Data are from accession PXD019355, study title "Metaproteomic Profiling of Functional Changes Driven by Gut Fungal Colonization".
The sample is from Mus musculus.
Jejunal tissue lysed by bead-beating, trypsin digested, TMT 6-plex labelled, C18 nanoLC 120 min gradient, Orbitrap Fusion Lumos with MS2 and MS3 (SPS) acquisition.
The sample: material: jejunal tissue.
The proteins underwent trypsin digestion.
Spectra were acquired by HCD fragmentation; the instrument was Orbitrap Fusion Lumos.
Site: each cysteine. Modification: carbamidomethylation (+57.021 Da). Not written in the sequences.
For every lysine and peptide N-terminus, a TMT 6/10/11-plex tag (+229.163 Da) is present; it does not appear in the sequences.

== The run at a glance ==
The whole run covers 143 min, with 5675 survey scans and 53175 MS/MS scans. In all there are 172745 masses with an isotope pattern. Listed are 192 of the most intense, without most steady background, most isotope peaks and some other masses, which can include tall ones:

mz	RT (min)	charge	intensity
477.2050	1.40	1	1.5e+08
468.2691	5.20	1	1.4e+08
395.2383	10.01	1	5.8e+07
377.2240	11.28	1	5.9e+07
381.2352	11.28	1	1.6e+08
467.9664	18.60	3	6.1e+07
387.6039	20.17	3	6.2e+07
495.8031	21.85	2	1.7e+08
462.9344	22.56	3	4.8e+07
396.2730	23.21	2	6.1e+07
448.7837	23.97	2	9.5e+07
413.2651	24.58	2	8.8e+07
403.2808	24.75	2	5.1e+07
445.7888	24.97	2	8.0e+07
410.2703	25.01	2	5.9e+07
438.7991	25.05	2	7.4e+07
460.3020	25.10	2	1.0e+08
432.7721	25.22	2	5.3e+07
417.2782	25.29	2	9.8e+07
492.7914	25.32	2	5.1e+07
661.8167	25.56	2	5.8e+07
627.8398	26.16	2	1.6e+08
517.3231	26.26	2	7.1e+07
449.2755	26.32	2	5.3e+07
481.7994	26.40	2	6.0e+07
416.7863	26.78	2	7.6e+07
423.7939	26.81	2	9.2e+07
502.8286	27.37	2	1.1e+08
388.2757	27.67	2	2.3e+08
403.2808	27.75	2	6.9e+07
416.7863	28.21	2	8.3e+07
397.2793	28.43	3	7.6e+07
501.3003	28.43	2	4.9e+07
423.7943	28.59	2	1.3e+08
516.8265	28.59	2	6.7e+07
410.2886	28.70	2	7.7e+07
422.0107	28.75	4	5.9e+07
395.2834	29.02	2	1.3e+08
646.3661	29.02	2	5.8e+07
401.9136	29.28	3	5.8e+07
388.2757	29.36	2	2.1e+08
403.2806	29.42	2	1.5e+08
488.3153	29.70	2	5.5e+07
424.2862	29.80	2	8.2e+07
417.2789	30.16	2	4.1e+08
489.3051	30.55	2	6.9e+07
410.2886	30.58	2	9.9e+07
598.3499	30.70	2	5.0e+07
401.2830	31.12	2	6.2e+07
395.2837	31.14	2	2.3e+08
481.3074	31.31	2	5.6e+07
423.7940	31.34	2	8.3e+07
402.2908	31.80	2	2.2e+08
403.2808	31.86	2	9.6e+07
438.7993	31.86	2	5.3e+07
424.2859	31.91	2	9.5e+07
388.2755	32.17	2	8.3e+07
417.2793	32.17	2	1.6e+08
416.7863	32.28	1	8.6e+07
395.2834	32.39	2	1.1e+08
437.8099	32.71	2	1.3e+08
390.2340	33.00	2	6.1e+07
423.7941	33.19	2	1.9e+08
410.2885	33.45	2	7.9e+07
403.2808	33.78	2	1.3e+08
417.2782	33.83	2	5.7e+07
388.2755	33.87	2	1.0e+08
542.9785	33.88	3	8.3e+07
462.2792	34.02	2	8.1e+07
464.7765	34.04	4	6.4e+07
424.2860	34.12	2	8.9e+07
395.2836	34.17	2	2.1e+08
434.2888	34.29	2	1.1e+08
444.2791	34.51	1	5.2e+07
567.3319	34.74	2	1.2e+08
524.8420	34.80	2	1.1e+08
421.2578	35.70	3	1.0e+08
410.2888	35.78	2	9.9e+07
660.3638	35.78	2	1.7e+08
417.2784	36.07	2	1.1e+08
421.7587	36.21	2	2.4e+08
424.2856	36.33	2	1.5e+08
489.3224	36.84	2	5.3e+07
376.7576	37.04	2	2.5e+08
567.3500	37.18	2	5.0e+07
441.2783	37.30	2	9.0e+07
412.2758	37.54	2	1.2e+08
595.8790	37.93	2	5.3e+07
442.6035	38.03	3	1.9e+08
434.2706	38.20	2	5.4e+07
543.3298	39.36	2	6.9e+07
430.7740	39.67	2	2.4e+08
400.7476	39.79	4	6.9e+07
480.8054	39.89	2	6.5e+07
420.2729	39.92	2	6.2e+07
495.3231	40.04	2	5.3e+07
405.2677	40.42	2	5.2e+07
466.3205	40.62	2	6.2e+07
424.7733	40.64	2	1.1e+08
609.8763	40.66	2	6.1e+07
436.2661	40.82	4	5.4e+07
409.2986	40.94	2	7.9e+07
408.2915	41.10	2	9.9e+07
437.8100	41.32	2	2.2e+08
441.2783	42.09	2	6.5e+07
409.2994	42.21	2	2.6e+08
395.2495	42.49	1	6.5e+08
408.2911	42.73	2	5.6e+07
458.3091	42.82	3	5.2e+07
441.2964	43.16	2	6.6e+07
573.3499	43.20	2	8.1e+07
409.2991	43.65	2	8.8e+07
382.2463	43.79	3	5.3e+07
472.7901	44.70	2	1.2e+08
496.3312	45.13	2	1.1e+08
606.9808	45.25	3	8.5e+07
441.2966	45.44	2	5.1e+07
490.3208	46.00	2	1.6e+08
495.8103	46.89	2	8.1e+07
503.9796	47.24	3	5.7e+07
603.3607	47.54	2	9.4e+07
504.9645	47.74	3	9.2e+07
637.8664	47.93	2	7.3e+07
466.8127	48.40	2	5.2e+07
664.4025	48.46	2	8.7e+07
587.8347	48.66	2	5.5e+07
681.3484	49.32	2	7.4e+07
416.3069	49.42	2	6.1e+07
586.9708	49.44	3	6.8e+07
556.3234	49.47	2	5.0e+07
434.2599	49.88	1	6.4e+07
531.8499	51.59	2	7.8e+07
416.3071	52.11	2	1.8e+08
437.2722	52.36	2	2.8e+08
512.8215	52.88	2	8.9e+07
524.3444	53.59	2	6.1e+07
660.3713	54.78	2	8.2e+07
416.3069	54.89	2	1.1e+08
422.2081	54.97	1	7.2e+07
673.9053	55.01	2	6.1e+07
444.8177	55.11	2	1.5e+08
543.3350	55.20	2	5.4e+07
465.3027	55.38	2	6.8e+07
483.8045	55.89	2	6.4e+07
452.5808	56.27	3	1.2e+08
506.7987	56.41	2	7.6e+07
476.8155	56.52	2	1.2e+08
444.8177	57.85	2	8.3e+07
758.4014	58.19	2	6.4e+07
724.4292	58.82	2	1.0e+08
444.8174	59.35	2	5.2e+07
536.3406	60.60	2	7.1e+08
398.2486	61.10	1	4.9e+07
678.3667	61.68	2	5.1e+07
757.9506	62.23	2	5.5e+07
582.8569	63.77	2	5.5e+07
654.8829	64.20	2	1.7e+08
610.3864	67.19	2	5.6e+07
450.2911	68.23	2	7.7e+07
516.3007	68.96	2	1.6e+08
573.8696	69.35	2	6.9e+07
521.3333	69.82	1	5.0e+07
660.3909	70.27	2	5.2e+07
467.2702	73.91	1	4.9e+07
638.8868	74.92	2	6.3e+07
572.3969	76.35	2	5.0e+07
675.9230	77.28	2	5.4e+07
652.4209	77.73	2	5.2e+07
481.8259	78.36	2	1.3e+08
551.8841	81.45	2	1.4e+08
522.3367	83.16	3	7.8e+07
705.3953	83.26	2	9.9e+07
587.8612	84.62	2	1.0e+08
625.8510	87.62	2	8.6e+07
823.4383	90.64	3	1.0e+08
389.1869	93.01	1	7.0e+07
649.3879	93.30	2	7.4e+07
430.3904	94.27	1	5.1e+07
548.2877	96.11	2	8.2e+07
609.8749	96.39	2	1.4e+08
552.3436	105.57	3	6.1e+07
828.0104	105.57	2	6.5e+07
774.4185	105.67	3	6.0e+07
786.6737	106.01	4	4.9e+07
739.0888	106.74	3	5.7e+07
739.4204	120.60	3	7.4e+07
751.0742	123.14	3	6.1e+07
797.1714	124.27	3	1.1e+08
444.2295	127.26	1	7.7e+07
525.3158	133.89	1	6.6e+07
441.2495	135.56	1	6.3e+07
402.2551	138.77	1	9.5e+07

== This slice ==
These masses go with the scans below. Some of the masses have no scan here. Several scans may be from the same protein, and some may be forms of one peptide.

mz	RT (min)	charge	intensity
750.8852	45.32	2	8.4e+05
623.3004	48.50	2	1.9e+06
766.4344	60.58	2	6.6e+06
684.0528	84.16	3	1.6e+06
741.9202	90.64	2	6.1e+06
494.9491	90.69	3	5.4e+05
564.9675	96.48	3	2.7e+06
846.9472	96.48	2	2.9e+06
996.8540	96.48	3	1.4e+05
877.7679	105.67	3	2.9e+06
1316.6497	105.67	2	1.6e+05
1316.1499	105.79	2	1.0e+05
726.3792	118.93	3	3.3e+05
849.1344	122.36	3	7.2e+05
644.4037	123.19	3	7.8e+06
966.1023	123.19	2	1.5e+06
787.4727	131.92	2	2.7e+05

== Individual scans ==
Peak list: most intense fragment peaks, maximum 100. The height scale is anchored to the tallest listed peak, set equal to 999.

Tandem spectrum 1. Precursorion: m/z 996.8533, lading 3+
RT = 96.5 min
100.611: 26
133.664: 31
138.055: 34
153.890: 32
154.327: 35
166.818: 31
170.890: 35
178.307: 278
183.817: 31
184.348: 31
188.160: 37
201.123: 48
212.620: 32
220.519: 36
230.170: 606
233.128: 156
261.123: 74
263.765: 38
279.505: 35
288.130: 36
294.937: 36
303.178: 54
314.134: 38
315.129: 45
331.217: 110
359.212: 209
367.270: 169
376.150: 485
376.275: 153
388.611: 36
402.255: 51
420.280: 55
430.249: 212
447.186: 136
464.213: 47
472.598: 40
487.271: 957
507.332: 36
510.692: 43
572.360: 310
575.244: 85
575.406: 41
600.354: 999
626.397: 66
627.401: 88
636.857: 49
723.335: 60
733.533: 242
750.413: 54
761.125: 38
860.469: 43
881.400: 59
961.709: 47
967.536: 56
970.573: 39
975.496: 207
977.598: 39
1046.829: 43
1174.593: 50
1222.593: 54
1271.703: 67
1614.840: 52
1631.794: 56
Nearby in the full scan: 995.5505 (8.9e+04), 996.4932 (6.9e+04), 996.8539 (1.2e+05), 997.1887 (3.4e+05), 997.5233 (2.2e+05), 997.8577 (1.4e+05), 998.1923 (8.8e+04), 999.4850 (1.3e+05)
Proposed peptide: EAGIPYDAQVTDIDYMEDKK
Match confidence: confident
Other possibilities: n/a
Source protein: Sucrase-isomaltase, intestinal (Sis, F8VQM5)
Identified fragments: 201.123 = internal VT | 230.170 = intact tag | 233.128 = internal PY-CO | 261.123 = internal PY | 315.129 = internal DAQ | 331.217 = a1 | 359.212 = b1 | 367.270 = y2(2+) | 376.150 = internal PYD | 376.275 = y1 | 402.255 = a2 | 430.249 = b2 | 447.186 = internal PYDA | 487.271 = b3 | 572.360 = a4 | 575.244 = internal PYDAQ | 600.354 = b4 | 733.533 = y2 | 750.413 = y8(2+) | 860.469 = b6 | 975.496 = b7 | 977.598 = y4 | 1174.593 = b9 | 1271.703 = y6 | 1614.840 = y9

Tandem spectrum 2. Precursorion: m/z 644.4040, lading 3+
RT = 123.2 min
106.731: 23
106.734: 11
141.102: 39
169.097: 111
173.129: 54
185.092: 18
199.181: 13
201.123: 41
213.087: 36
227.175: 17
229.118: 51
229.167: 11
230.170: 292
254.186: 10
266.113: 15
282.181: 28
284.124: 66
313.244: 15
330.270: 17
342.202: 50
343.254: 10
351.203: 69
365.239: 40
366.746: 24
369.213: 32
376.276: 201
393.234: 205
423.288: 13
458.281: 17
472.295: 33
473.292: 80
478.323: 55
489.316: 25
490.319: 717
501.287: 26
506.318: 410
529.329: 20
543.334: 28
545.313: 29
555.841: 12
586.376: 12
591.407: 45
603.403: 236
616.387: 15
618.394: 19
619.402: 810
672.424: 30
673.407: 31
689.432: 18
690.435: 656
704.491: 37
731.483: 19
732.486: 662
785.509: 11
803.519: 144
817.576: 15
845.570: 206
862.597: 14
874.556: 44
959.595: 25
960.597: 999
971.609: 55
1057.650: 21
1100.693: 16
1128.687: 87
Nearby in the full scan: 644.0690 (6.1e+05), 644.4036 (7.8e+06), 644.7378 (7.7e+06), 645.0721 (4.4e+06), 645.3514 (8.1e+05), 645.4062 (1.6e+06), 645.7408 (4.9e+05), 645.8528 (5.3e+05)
Proposed peptide: YIIILDPAISINK
Match confidence: confident
Other possibilities: n/a
Source protein: Sucrase-isomaltase, intestinal (Sis, F8VQM5)
Identified fragments: 141.102 = internal PA-CO | 169.097 = internal PA | 173.129 = internal IS-CO | 185.092 = internal DP-CO | 199.181 = internal II-CO | 201.123 = internal IS | 213.087 = internal DP | 227.175 = internal II | 229.118 = internal LD | 230.170 = intact tag | 282.181 = internal PAI | 284.124 = internal DPA | 342.202 = internal ILD | 365.239 = a1 | 369.213 = internal PAIS | 376.276 = y1 | 393.234 = b1 | 473.292 = y2-NH3 | 478.323 = a2 | 490.319 = y2 | 506.318 = b2 | 586.376 = y3-NH3 | 591.407 = a3 | 603.403 = y3 | 619.402 = b3 | 672.424 = y4-H2O | 673.407 = y4-NH3 | 690.435 = y4 | 704.491 = a4 | 732.486 = b4 | 785.509 = y5-H2O | 803.519 = y5 | 817.576 = a5 | 845.570 = b5 | 874.556 = y6 | 960.597 = b6 | 971.609 = y7 | 1057.650 = b7 | 1100.693 = a8 | 1128.687 = b8

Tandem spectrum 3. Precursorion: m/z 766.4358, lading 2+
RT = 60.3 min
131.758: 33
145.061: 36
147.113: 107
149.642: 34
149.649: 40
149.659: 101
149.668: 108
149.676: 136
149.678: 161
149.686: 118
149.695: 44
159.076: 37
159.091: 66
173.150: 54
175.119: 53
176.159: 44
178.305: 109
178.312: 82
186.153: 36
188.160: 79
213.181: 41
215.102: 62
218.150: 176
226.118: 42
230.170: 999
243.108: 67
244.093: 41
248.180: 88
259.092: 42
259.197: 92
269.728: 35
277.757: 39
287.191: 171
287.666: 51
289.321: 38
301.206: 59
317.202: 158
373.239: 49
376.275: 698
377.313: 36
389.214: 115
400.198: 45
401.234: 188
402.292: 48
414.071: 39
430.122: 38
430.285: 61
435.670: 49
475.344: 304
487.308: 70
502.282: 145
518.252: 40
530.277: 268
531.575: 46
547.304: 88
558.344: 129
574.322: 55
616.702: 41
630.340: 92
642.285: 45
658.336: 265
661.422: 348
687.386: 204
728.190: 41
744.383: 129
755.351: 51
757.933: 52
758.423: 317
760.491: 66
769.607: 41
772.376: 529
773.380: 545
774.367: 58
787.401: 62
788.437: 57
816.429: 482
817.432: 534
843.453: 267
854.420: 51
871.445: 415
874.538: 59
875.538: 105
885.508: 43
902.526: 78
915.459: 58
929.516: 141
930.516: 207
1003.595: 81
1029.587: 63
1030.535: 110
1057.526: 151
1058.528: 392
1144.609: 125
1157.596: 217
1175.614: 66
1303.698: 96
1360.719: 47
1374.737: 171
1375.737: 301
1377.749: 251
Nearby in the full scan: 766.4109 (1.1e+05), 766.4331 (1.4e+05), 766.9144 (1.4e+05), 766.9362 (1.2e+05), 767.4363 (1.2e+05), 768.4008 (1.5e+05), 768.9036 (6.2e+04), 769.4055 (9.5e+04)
Proposed peptide: GNEQNVWVK
Match confidence: confident
Other possibilities: n/a
Source protein: Sucrase-isomaltase, intestinal (Sis, F8VQM5)
Identified fragments: 159.091 = imm W | 230.170 = intact tag | 259.197 = a1 | 287.191 = b1 | 373.239 = a2 | 376.275 = y1 | 400.198 = internal NVW | 401.234 = b2 | 475.344 = y2 | 502.282 = a3 | 530.277 = b3 | 630.340 = a4 | 658.336 = b4 | 661.422 = y3 | 744.383 = a5 | 755.351 = b5-NH3 | 760.491 = y4 | 772.376 = b5 | 843.453 = a6 | 854.420 = b6-NH3 | 871.445 = b6 | 874.538 = y5 | 1057.526 = b7

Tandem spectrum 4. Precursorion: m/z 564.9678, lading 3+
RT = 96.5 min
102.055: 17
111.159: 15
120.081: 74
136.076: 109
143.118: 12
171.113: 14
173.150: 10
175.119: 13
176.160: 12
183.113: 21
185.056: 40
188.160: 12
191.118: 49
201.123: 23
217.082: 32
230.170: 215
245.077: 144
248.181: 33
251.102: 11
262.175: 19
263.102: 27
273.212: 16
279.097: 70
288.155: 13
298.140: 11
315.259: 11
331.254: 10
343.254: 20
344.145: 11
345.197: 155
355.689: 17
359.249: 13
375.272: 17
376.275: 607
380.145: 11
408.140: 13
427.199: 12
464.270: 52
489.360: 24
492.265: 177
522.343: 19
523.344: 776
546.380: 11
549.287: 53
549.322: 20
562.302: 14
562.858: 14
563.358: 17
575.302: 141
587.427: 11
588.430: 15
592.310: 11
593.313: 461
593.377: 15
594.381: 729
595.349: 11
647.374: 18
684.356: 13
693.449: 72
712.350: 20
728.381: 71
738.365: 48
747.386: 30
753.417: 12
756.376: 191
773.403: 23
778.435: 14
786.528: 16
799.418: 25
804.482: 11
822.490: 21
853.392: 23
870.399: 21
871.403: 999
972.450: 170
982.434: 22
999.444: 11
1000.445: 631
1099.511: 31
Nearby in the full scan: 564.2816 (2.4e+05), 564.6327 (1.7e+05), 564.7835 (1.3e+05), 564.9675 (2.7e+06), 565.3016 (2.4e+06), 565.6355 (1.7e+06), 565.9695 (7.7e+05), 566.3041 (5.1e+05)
Proposed peptide: DFTYDEVAFK
Match confidence: confident
Other possibilities: n/a
Source protein: Sucrase-isomaltase, intestinal (Sis, F8VQM5)
Identified fragments: 102.055 = imm E | 120.081 = imm F | 136.076 = imm Y | 143.118 = internal VA-CO | 171.113 = internal VA | 217.082 = internal DE-CO | 230.170 = intact tag | 245.077 = internal DE | 251.102 = internal YD-CO | 262.175 = y2(2+) | 279.097 = internal YD | 344.145 = internal DEV | 345.197 = b1 | 359.249 = y1-NH3 | 376.275 = y1 | 380.145 = internal TYD | 408.140 = internal YDE | 464.270 = a2 | 492.265 = b2 | 523.344 = y2 | 575.302 = b3-H2O | 592.310 = y8-H2O(2+) | 593.313 = b3 | 594.381 = y3 | 693.449 = y4 | 728.381 = a4 | 738.365 = b4-H2O | 756.376 = b4 | 804.482 = y5-H2O | 822.490 = y5 | 853.392 = b5-H2O | 871.403 = b5 | 972.450 = a6 | 982.434 = b6-H2O | 1000.445 = b6 | 1099.511 = b7

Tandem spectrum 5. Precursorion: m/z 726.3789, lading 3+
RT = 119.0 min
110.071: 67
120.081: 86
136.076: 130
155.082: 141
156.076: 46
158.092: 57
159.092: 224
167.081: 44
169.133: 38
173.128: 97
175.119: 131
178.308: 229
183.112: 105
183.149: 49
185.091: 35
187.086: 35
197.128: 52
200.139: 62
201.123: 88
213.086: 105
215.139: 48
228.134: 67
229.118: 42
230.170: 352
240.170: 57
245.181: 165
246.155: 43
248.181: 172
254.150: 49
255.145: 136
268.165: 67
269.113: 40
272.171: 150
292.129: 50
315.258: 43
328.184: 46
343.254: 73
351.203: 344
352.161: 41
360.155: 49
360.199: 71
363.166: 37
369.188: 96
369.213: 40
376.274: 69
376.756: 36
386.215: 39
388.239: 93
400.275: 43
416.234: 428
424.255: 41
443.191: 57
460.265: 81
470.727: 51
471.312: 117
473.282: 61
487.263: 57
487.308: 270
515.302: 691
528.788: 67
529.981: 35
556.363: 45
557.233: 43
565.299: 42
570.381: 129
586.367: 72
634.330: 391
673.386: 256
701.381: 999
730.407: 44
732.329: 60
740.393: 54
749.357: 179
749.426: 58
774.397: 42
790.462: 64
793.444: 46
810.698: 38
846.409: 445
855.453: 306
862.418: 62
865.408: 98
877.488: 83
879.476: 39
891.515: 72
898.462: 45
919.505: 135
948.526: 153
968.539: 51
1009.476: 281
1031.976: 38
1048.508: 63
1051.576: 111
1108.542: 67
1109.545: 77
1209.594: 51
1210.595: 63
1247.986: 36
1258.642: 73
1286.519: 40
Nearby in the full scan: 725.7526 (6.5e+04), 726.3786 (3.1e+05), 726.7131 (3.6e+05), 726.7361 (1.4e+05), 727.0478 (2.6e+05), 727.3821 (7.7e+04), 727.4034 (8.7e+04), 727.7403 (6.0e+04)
Proposed peptide: GEVWPGLTVYPDFTNPR
Match confidence: confident
Other possibilities: n/a
Source protein: Sucrase-isomaltase, intestinal (Sis, F8VQM5)
Identified fragments: 120.081 = imm F | 136.076 = imm Y | 155.082 = internal PG | 158.092 = y1-NH3 | 159.092 = imm W | 173.128 = internal TV-CO | 175.119 = y1 | 183.112 = internal TV-H2O | 185.091 = internal PD-CO | 197.128 = internal LT-H2O | 201.123 = internal TV | 213.086 = internal PD | 215.139 = internal LT | 229.118 = internal EV | 230.170 = intact tag | 255.145 = y2-NH3 | 268.165 = internal PGL | 272.171 = y2 | 360.155 = internal PDF | 363.166 = internal FTN | 369.188 = y3-NH3 | 369.213 = internal PGLT | 386.215 = y3 | 388.239 = a2 | 416.234 = b2 | 487.263 = y4 | 487.308 = a3 | 515.302 = b3 | 634.330 = y5 | 673.386 = a4 | 701.381 = b4 | 732.329 = y6-NH3 | 749.357 = y6 | 846.409 = y7 | 855.453 = b6 | 968.539 = b7 | 1009.476 = y8 | 1051.576 = b8-H2O | 1108.542 = y9 | 1109.545 = y9 iso1 | 1209.594 = y10 | 1210.595 = y10 iso1

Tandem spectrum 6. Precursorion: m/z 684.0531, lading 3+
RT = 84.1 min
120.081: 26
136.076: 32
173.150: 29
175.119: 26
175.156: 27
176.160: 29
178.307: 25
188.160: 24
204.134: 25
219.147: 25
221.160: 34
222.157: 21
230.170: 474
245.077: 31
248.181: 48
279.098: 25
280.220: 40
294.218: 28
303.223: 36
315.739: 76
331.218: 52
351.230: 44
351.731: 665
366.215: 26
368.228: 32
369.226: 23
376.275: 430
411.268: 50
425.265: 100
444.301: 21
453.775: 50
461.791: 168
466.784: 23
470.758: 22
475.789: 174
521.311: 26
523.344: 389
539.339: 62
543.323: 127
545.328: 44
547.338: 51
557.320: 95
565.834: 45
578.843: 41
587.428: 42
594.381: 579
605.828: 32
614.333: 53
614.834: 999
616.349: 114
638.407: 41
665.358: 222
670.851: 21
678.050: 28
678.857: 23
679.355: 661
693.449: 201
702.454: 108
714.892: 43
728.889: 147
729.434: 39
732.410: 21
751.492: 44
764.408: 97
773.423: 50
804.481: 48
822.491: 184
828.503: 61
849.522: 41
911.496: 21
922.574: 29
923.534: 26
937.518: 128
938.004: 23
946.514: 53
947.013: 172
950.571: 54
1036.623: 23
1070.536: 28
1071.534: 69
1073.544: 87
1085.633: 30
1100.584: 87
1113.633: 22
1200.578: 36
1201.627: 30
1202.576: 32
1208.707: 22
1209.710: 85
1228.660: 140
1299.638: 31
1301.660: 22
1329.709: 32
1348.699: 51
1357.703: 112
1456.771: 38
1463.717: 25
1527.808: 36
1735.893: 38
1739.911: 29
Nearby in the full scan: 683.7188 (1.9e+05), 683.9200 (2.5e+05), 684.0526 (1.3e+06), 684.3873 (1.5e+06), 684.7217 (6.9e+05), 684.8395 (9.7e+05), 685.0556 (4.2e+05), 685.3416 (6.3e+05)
Compared with scan 4, the neutral mass is about 357.26 Da heavier. The peaks in common include scan 4's y1, y2, y3, y4 and y5. Moved by the same mass: that scan's b1 to 702.454 (b2 here), b2 to 849.522 (b3 here), b3 to 950.571 (b4 here), b4 to 1113.633 (b5 here), b5 to 1228.660 (b6 here).
Proposed peptide: KDFTYDEVAFK
Match confidence: confident
Other possibilities: n/a
Source protein: Sucrase-isomaltase, intestinal (Sis, F8VQM5)
Identified fragments: 120.081 = imm F | 136.076 = imm Y | 230.170 = intact tag | 245.077 = internal DE | 279.098 = internal YD | 294.218 = b1(2+) | 351.731 = b2(2+) | 376.275 = y1 | 425.265 = b3(2+) | 466.784 = b4-H2O(2+) | 475.789 = b4(2+) | 523.344 = y2 | 557.320 = b5(2+) | 587.428 = b1 | 594.381 = y3 | 605.828 = b6-H2O(2+) | 614.834 = b6(2+) | 678.050 = prec-H2O(3+) | 679.355 = b7(2+) | 693.449 = y4 | 702.454 = b2 | 728.889 = b8(2+) | 764.408 = b9(2+) | 804.481 = y5-H2O | 822.491 = y5 | 849.522 = b3 | 922.574 = a4 | 937.518 = y6 | 950.571 = b4 | 1085.633 = a5 | 1100.584 = y7 | 1113.633 = b5 | 1201.627 = y8 | 1228.660 = b6 | 1329.709 = a7 | 1348.699 = y9 | 1357.703 = b7 | 1456.771 = b8 | 1463.717 = y10 | 1527.808 = b9

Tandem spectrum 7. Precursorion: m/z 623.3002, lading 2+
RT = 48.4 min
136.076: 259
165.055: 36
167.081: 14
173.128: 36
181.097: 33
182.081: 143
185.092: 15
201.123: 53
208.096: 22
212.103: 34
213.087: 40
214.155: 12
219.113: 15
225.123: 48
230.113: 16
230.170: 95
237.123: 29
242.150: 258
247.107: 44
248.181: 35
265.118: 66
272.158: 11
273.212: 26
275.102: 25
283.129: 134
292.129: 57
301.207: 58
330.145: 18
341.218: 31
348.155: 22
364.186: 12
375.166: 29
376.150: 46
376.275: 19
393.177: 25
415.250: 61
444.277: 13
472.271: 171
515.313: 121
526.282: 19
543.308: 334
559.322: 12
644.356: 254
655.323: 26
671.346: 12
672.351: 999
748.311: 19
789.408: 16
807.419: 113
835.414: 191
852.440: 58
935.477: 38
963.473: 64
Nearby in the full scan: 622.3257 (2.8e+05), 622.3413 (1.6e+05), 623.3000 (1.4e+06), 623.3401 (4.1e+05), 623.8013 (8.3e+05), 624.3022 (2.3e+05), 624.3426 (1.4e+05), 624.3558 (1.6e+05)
Proposed peptide: ANGAEYQTY
Match confidence: confident
Other possibilities: n/a
Source protein: Sucrase-isomaltase, intestinal (Sis, F8VQM5)
Identified fragments: 136.076 = imm Y | 182.081 = y1 | 212.103 = internal QT-H2O | 230.113 = internal QT | 230.170 = intact tag | 265.118 = y2-H2O | 273.212 = a1 | 283.129 = y2 | 292.129 = internal YQ | 301.207 = b1 | 393.177 = y3-H2O | 415.250 = b2 | 444.277 = a3 | 472.271 = b3 | 515.313 = a4 | 526.282 = b4-NH3 | 543.308 = b4 | 644.356 = a5 | 655.323 = b5-NH3 | 672.351 = b5 | 807.419 = a6 | 835.414 = b6 | 935.477 = a7 | 963.473 = b7

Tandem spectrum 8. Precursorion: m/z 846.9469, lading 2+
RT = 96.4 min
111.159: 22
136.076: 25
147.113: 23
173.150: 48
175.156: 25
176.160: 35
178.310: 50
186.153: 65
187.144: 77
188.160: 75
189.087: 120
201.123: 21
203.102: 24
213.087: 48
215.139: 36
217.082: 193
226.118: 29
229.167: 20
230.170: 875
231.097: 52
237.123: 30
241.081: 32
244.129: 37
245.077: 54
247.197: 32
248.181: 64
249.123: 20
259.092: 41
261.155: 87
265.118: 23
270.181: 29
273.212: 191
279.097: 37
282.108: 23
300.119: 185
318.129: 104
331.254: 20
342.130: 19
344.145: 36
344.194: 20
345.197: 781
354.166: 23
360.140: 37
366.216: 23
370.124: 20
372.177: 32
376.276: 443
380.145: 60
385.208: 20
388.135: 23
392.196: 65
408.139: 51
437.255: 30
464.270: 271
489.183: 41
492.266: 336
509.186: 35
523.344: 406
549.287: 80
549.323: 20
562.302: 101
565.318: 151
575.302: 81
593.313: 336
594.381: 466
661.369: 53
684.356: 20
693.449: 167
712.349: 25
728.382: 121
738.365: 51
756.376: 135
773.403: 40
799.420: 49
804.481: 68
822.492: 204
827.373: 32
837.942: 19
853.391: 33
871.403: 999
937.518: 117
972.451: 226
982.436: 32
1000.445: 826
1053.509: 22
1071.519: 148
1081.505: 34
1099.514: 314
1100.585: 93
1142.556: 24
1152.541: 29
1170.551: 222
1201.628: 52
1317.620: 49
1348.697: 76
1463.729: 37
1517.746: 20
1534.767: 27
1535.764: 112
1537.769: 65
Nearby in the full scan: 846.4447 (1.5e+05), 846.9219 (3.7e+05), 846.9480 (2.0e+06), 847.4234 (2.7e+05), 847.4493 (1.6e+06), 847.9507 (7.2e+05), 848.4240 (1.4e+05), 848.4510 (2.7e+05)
Same neutral mass as scan 4, in a different charge state and at about the same time. Recurring here: scan 4's b5, b6, b7, y1, y2, y3, y4 and y5.
Proposed peptide: DFTYDEVAFK
Match confidence: confident
Other possibilities: n/a
Source protein: Sucrase-isomaltase, intestinal (Sis, F8VQM5)
Identified fragments: 136.076 = imm Y | 217.082 = internal DE-CO | 230.170 = intact tag | 237.123 = internal TY-CO | 245.077 = internal DE | 249.123 = internal FT | 265.118 = internal TY | 279.097 = internal YD | 344.145 = internal DEV | 345.197 = b1 | 376.276 = y1 | 380.145 = internal TYD | 408.139 = internal YDE | 464.270 = a2 | 492.266 = b2 | 509.186 = internal TYDE | 523.344 = y2 | 565.318 = a3 | 575.302 = b3-H2O | 593.313 = b3 | 594.381 = y3 | 693.449 = y4 | 728.382 = a4 | 738.365 = b4-H2O | 756.376 = b4 | 804.481 = y5-H2O | 822.492 = y5 | 837.942 = prec-H2O(2+) | 853.391 = b5-H2O | 871.403 = b5 | 937.518 = y6 | 972.451 = a6 | 982.436 = b6-H2O | 1000.445 = b6 | 1071.519 = a7 | 1081.505 = b7-H2O | 1099.514 = b7 | 1100.585 = y7 | 1142.556 = a8 | 1152.541 = b8-H2O | 1170.551 = b8 | 1201.628 = y8 | 1317.620 = b9 | 1348.697 = y9

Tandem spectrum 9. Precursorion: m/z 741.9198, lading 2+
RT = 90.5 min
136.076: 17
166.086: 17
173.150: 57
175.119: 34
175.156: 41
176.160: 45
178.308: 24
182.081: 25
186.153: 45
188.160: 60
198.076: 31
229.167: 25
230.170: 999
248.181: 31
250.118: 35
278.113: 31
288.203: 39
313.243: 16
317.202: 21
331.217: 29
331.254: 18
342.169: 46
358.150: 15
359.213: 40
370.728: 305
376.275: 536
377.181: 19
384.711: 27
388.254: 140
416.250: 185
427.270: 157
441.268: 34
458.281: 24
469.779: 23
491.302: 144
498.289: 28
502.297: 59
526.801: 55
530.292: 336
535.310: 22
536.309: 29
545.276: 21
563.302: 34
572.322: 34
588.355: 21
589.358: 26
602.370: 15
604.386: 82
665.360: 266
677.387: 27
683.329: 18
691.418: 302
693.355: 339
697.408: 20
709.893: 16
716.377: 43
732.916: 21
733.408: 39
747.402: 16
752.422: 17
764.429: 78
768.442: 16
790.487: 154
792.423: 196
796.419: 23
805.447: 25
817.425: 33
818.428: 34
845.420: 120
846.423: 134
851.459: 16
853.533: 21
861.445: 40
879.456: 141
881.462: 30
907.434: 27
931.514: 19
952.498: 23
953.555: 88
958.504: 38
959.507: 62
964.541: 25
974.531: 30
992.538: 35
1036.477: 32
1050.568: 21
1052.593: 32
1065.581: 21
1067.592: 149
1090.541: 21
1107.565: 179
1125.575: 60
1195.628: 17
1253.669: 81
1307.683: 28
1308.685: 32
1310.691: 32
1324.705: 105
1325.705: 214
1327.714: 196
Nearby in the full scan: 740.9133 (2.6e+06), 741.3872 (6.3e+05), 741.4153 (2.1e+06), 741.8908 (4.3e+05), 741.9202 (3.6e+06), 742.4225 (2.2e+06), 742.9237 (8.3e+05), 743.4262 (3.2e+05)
Proposed peptide: WNYVSLDK
Match confidence: confident
Other possibilities: n/a
Source protein: Sucrase-isomaltase, intestinal (Sis, F8VQM5)
Identified fragments: 136.076 = imm Y | 230.170 = intact tag | 250.118 = internal NY-CO | 278.113 = internal NY | 376.275 = y1 | 377.181 = internal NYV | 388.254 = a1 | 416.250 = b1 | 491.302 = y2 | 502.297 = a2 | 530.292 = b2 | 604.386 = y3 | 665.360 = a3 | 691.418 = y4 | 693.355 = b3 | 732.916 = prec-H2O(2+) | 733.408 = prec-NH3(2+) | 764.429 = a4 | 790.487 = y5 | 792.423 = b4 | 851.459 = a5 | 861.445 = b5-H2O | 879.456 = b5 | 953.555 = y6 | 964.541 = a6 | 974.531 = b6-H2O | 992.538 = b6 | 1050.568 = y7-NH3 | 1067.592 = y7 | 1090.541 = b7-NH3 | 1107.565 = b7

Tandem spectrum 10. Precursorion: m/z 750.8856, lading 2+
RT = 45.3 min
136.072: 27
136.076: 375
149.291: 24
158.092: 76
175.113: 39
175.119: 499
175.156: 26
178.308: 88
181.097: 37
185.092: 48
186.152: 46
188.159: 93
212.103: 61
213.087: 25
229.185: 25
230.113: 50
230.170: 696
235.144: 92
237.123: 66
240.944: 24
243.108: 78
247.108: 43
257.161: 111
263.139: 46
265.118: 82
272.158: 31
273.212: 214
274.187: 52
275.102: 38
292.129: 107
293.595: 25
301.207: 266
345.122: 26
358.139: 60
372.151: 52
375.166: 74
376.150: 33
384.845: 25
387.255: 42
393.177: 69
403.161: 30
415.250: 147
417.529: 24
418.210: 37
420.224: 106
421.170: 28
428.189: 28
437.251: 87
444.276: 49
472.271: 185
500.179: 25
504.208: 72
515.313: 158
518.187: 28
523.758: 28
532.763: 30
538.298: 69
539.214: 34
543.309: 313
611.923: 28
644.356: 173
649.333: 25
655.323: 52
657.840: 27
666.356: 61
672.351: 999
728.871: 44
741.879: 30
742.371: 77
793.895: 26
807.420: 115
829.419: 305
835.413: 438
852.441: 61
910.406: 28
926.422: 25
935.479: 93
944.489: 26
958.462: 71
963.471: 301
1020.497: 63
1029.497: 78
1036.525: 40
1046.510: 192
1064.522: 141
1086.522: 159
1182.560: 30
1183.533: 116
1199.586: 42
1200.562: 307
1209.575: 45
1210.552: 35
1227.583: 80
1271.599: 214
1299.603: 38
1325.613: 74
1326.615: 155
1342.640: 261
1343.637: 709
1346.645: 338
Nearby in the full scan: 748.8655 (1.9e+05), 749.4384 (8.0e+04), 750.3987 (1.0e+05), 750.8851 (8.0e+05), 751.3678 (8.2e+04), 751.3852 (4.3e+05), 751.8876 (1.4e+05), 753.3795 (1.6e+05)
Against scan 7, this peptide measures about 255.17 Da heavier. Shared peaks include that scan's b1, b2, b3, b4, b5, b6 and b7. Moved by the same mass: that scan's y1 to 437.251 (y3 here), y2 to 538.298 (y4 here).
Proposed peptide: ANGAEYQTYVR
Match confidence: confident
Other possibilities: n/a
Source protein: Sucrase-isomaltase, intestinal (Sis, F8VQM5)
Identified fragments: 136.076 = imm Y | 158.092 = y1-NH3 | 175.119 = y1 | 212.103 = internal QT-H2O | 230.113 = internal QT | 230.170 = intact tag | 235.144 = internal YV-CO | 237.123 = internal TY-CO | 243.108 = internal NGA | 247.108 = internal TY-H2O | 257.161 = y2-NH3 | 263.139 = internal YV | 265.118 = internal TY | 273.212 = a1 | 274.187 = y2 | 292.129 = internal YQ | 301.207 = b1 | 372.151 = internal NGAE | 375.166 = internal YQT-H2O | 387.255 = a2 | 393.177 = internal YQT | 403.161 = internal EYQ-H2O | 415.250 = b2 | 420.224 = y3-NH3 | 421.170 = internal EYQ | 437.251 = y3 | 444.276 = a3 | 472.271 = b3 | 515.313 = a4 | 538.298 = y4 | 543.309 = b4 | 644.356 = a5 | 649.333 = y5-NH3 | 655.323 = b5-NH3 | 666.356 = y5 | 672.351 = b5 | 741.879 = prec-H2O(2+) | 742.371 = prec-NH3(2+) | 807.420 = a6 | 829.419 = y6 | 835.413 = b6 | 935.479 = a7 | 958.462 = y7 | 963.471 = b7 | 1029.497 = y8 | 1036.525 = a8 | 1046.510 = b8-H2O | 1064.522 = b8 | 1086.522 = y9 | 1182.560 = y10-H2O | 1183.533 = y10-NH3 | 1199.586 = a9 | 1200.562 = y10 | 1209.575 = b9-H2O | 1210.552 = b9-NH3 | 1227.583 = b9

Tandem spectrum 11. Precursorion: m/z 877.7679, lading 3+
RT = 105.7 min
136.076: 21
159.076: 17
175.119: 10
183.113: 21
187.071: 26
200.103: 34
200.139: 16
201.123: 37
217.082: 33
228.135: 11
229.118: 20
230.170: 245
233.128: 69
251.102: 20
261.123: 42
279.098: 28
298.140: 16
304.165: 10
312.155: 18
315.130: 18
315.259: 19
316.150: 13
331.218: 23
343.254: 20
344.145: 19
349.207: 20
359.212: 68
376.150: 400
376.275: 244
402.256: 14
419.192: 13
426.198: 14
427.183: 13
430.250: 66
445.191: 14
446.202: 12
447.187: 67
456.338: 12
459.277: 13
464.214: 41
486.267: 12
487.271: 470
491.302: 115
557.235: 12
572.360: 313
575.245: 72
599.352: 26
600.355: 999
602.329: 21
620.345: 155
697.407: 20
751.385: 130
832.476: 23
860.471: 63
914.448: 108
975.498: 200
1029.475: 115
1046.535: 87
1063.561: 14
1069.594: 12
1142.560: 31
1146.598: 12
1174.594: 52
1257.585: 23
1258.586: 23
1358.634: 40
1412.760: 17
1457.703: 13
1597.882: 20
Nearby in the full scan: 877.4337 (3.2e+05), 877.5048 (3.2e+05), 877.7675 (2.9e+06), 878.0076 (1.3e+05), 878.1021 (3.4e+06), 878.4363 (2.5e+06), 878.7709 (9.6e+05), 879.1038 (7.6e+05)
Relative to scan 1, the neutral mass is about 357.26 Da lighter. Shared peaks include that scan's b1, b2, b3, b4, b6, b7, b9 and y1. Moved by the same mass: that scan's y4 to 620.345 (y3 here), y6 to 914.448 (y5 here), y9 to 1257.585 (y8 here).
Proposed peptide: EAGIPYDAQVTDIDYMEDK
Match confidence: confident
Other possibilities: n/a
Source protein: Sucrase-isomaltase, intestinal (Sis, F8VQM5)
Identified fragments: 136.076 = imm Y | 159.076 = internal DA-CO | 183.113 = internal VT-H2O | 187.071 = internal DA | 200.103 = internal AQ | 200.139 = internal QV-CO | 201.123 = internal VT | 217.082 = internal TD | 228.135 = internal QV | 229.118 = internal DI | 230.170 = intact tag | 233.128 = internal PY-CO | 251.102 = internal YD-CO | 261.123 = internal PY | 279.098 = internal YD | 298.140 = internal VTD-H2O | 315.130 = internal DAQ | 316.150 = internal VTD | 331.218 = a1 | 344.145 = internal DID | 359.212 = b1 | 376.150 = internal PYD | 376.275 = y1 | 402.256 = a2 | 430.250 = b2 | 445.191 = internal TDID | 447.187 = internal PYDA | 459.277 = a3 | 487.271 = b3 | 491.302 = y2 | 572.360 = a4 | 575.245 = internal PYDAQ | 600.355 = b4 | 602.329 = y3-H2O | 620.345 = y3 | 697.407 = b5 | 751.385 = y4 | 832.476 = a6 | 860.471 = b6 | 914.448 = y5 | 975.498 = b7 | 1029.475 = y6 | 1046.535 = b8 | 1142.560 = y7 | 1146.598 = a9 | 1174.594 = b9 | 1257.585 = y8 | 1258.586 = y8 iso1 | 1358.634 = y9 | 1457.703 = y10

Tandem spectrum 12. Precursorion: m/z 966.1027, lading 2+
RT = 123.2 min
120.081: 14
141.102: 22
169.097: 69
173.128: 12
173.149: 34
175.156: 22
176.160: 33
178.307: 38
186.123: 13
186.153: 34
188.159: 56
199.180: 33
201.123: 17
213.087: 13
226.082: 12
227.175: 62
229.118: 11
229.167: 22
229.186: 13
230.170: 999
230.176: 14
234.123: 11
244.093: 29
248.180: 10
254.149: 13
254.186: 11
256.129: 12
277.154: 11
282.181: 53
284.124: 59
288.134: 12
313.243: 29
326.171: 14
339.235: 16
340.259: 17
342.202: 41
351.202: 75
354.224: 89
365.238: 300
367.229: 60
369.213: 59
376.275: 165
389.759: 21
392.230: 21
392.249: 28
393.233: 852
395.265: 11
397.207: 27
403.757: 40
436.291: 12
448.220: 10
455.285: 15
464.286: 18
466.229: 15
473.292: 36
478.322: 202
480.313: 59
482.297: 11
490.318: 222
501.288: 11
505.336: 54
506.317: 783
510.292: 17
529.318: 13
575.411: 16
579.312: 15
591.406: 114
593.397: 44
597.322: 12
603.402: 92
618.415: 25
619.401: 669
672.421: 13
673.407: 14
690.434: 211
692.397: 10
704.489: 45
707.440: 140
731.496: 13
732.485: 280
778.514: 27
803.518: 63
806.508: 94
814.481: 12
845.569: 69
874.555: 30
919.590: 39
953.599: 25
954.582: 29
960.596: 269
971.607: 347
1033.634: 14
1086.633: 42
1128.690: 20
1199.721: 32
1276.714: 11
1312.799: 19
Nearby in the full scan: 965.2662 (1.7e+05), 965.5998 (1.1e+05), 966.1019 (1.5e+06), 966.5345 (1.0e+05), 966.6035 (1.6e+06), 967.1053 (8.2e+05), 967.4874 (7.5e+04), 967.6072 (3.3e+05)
Same neutral mass as scan 2, in a different charge state and at about the same time. Shared peaks include that scan's b8, y1, y2, y3, y4, y5, y6 and y7.
Proposed peptide: YIIILDPAISINK
Match confidence: confident
Other possibilities: n/a
Source protein: Sucrase-isomaltase, intestinal (Sis, F8VQM5)
Identified fragments: 141.102 = internal PA-CO | 169.097 = internal PA | 173.128 = internal IS-CO | 199.180 = internal II-CO | 201.123 = internal IS | 213.087 = internal DP | 227.175 = internal II | 229.118 = internal LD | 230.170 = intact tag | 282.181 = internal PAI | 284.124 = internal DPA | 326.171 = internal LDP | 340.259 = internal III | 342.202 = internal ILD | 365.238 = a1 | 369.213 = internal PAIS | 376.275 = y1 | 393.233 = b1 | 397.207 = internal LDPA | 455.285 = internal IILD | 473.292 = y2-NH3 | 478.322 = a2 | 482.297 = internal PAISI | 490.318 = y2 | 506.317 = b2 | 591.406 = a3 | 603.402 = y3 | 619.401 = b3 | 672.421 = y4-H2O | 673.407 = y4-NH3 | 690.434 = y4 | 704.489 = a4 | 732.485 = b4 | 803.518 = y5 | 845.569 = b5 | 874.555 = y6 | 953.599 = y7-H2O | 954.582 = y7-NH3 | 960.596 = b6 | 971.607 = y7 | 1086.633 = y8 | 1128.690 = b8 | 1199.721 = y9 | 1312.799 = y10

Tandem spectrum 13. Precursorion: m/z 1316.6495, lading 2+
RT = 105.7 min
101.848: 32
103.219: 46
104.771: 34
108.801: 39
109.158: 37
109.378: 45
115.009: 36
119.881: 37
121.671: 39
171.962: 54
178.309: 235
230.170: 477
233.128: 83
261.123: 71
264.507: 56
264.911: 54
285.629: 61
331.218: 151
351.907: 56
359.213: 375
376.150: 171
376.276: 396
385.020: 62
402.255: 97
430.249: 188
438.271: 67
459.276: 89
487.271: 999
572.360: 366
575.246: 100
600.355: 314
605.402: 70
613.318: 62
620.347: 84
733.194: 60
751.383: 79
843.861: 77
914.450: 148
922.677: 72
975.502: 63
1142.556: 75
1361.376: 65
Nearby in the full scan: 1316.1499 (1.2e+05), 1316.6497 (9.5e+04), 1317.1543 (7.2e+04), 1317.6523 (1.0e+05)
Proposed peptide: EAGIPYDAQVTDIDYMEDK isolated at M+1
Match confidence: confident
Other possibilities: n/a
Source protein: Sucrase-isomaltase, intestinal (Sis, F8VQM5)
Identified fragments: 230.170 = intact tag | 233.128 = internal PY-CO | 261.123 = internal PY | 331.218 = a1 | 359.213 = b1 | 376.150 = internal PYD | 376.276 = y1 | 402.255 = a2 | 430.249 = b2 | 459.276 = a3 | 487.271 = b3 | 572.360 = a4 | 575.246 = internal PYDAQ | 600.355 = b4 | 620.347 = y3 | 751.383 = y4 | 914.450 = y5 | 975.502 = b7 | 1142.556 = y7

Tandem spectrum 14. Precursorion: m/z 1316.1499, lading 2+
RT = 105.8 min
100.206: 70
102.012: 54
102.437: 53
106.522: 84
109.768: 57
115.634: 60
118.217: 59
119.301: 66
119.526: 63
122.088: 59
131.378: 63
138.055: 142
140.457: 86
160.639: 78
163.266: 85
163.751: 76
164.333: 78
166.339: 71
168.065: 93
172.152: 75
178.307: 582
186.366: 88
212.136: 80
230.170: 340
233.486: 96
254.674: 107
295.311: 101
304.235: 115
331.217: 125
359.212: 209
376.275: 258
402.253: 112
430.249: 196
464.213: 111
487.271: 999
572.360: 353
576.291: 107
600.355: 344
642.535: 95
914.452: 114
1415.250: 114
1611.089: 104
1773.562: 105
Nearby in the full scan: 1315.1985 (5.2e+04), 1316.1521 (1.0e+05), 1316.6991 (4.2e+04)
The same neutral mass as scan 11, in a different charge state and at about the same time. The peaks in common include scan 11's b1, b2, b3, b4, y1 and y5.
Proposed peptide: EAGIPYDAQVTDIDYMEDK
Match confidence: leaning
Other possibilities: n/a
Source protein: Sucrase-isomaltase, intestinal (Sis, F8VQM5), if the peptide is right
Identified fragments: 230.170 = intact tag | 331.217 = a1 | 359.212 = b1 | 376.275 = y1 | 402.253 = a2 | 430.249 = b2 | 487.271 = b3 | 572.360 = a4 | 600.355 = b4 | 914.452 = y5

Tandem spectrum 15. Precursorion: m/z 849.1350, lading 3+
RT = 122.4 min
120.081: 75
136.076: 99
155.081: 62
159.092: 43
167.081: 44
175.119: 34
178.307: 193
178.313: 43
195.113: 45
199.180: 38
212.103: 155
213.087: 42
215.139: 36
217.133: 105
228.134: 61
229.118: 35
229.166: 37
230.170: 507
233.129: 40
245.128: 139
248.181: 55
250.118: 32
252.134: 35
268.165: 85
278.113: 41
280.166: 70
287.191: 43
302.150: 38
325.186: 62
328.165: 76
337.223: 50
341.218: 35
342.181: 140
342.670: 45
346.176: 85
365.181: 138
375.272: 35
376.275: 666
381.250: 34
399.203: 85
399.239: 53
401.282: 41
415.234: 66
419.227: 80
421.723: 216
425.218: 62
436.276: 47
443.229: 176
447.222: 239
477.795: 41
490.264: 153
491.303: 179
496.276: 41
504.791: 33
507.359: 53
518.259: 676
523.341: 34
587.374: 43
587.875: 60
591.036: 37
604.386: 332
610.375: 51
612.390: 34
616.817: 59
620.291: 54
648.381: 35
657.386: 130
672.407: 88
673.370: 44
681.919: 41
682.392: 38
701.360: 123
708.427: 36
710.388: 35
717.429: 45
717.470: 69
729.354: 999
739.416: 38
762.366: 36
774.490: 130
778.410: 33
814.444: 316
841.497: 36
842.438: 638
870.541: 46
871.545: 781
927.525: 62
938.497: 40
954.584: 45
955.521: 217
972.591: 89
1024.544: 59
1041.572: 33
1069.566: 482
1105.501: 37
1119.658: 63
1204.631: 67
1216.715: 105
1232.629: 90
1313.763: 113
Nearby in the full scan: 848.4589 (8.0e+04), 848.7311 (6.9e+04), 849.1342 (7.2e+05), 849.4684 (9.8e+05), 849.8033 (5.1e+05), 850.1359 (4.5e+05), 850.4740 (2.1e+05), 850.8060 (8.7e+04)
Proposed peptide: GCAPNLLNYPPFTPGILDK
Match confidence: confident
Other possibilities: n/a
Source protein: Sucrase-isomaltase, intestinal (Sis, F8VQM5)
Identified fragments: 120.081 = imm F | 136.076 = imm Y | 155.081 = internal PG | 195.113 = internal PP | 212.103 = internal PN | 217.133 = internal PF-CO | 228.134 = internal NL | 229.118 = internal LD | 230.170 = intact tag | 245.128 = internal PF | 250.118 = internal NY-CO | 268.165 = internal PGI | 278.113 = internal NY | 287.191 = b1 | 325.186 = internal PNL | 328.165 = internal PFT-H2O | 341.218 = internal NLL | 342.181 = internal PPF | 346.176 = internal PFT | 376.275 = y1 | 381.250 = internal PGIL | 419.227 = a2 | 436.276 = y6(2+) | 443.229 = internal PPFT | 447.222 = b2 | 477.795 = y7-H2O(2+) | 490.264 = a3 | 491.303 = y2 | 496.276 = internal PGILD | 518.259 = b3 | 604.386 = y3 | 648.381 = y10-H2O(2+) | 657.386 = y10(2+) | 701.360 = a5 | 717.470 = y4 | 729.354 = b5 | 774.490 = y5 | 814.444 = a6 | 842.438 = b6 | 871.545 = y6 | 927.525 = a7 | 938.497 = b7-NH3 | 954.584 = y7-H2O | 955.521 = b7 | 972.591 = y7 | 1041.572 = y17-NH3(2+) | 1069.566 = b8 | 1119.658 = y8 | 1204.631 = a9 | 1216.715 = y9 | 1232.629 = b9 | 1313.763 = y10

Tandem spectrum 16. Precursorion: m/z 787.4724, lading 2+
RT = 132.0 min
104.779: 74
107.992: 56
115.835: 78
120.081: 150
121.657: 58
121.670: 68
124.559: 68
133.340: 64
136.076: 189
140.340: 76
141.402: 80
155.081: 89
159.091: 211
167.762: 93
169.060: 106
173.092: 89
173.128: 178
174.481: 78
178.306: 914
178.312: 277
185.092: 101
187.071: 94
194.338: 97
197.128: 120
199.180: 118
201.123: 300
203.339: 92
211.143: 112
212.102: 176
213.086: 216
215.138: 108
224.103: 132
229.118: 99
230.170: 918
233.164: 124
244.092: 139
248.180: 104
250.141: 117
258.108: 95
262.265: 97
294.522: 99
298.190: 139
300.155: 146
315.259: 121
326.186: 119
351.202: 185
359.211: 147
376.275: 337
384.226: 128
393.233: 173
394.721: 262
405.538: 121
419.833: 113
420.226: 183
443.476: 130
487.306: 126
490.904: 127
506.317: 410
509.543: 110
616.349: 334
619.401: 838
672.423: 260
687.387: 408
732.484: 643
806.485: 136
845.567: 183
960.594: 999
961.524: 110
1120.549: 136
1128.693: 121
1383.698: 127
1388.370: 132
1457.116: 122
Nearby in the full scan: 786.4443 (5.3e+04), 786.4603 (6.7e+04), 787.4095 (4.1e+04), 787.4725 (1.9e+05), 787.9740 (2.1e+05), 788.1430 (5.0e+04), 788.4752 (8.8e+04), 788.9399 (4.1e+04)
Against scan 2, this peptide measures about 357.26 Da lighter. The peaks in common include that scan's b1, b2, b3, b4, b5, b6 and b8.
Proposed peptide: YIIILDPAISIN
Match confidence: confident
Other possibilities: n/a
Source protein: Sucrase-isomaltase, intestinal (Sis, F8VQM5)
Identified fragments: 136.076 = imm Y | 229.118 = y2-NH3 | 230.170 = intact tag | 393.233 = b1 | 506.317 = b2 | 619.401 = b3 | 732.484 = b4 | 845.567 = b5 | 960.594 = b6 | 1128.693 = b8

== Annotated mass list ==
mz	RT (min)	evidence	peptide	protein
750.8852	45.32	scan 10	ANGAEYQTYVR	Sis
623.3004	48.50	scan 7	ANGAEYQTY	Sis
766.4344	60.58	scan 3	GNEQNVWVK	Sis
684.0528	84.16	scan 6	KDFTYDEVAFK	Sis
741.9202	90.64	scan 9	WNYVSLDK	Sis
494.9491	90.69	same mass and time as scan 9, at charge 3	WNYVSLDK	Sis
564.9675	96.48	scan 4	DFTYDEVAFK	Sis
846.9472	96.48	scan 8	DFTYDEVAFK	Sis
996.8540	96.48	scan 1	EAGIPYDAQVTDIDYMEDKK	Sis
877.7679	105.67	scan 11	EAGIPYDAQVTDIDYMEDK	Sis
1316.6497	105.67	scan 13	EAGIPYDAQVTDIDYMEDK isolated at M+1	Sis
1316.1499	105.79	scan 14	EAGIPYDAQVTDIDYMEDK (uncertain)	Sis, if the peptide is right
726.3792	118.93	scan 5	GEVWPGLTVYPDFTNPR	Sis
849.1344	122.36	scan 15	GCAPNLLNYPPFTPGILDK	Sis
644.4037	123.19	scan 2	YIIILDPAISINK	Sis
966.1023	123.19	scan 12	YIIILDPAISINK	Sis
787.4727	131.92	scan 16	YIIILDPAISIN	Sis

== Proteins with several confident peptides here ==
- Scans 1, 2, 3, 4, 5, 6, 7, 8, 9, 10, 11, 12, 13, 15 and 16: 12 peptides of Sucrase-isomaltase, intestinal (Sis, F8VQM5). These scans cover residues 350-357, 367-396, 412-424, 426-445, 455-471 and 509-527 of its 1818 residues. Scan 14 may belong here too.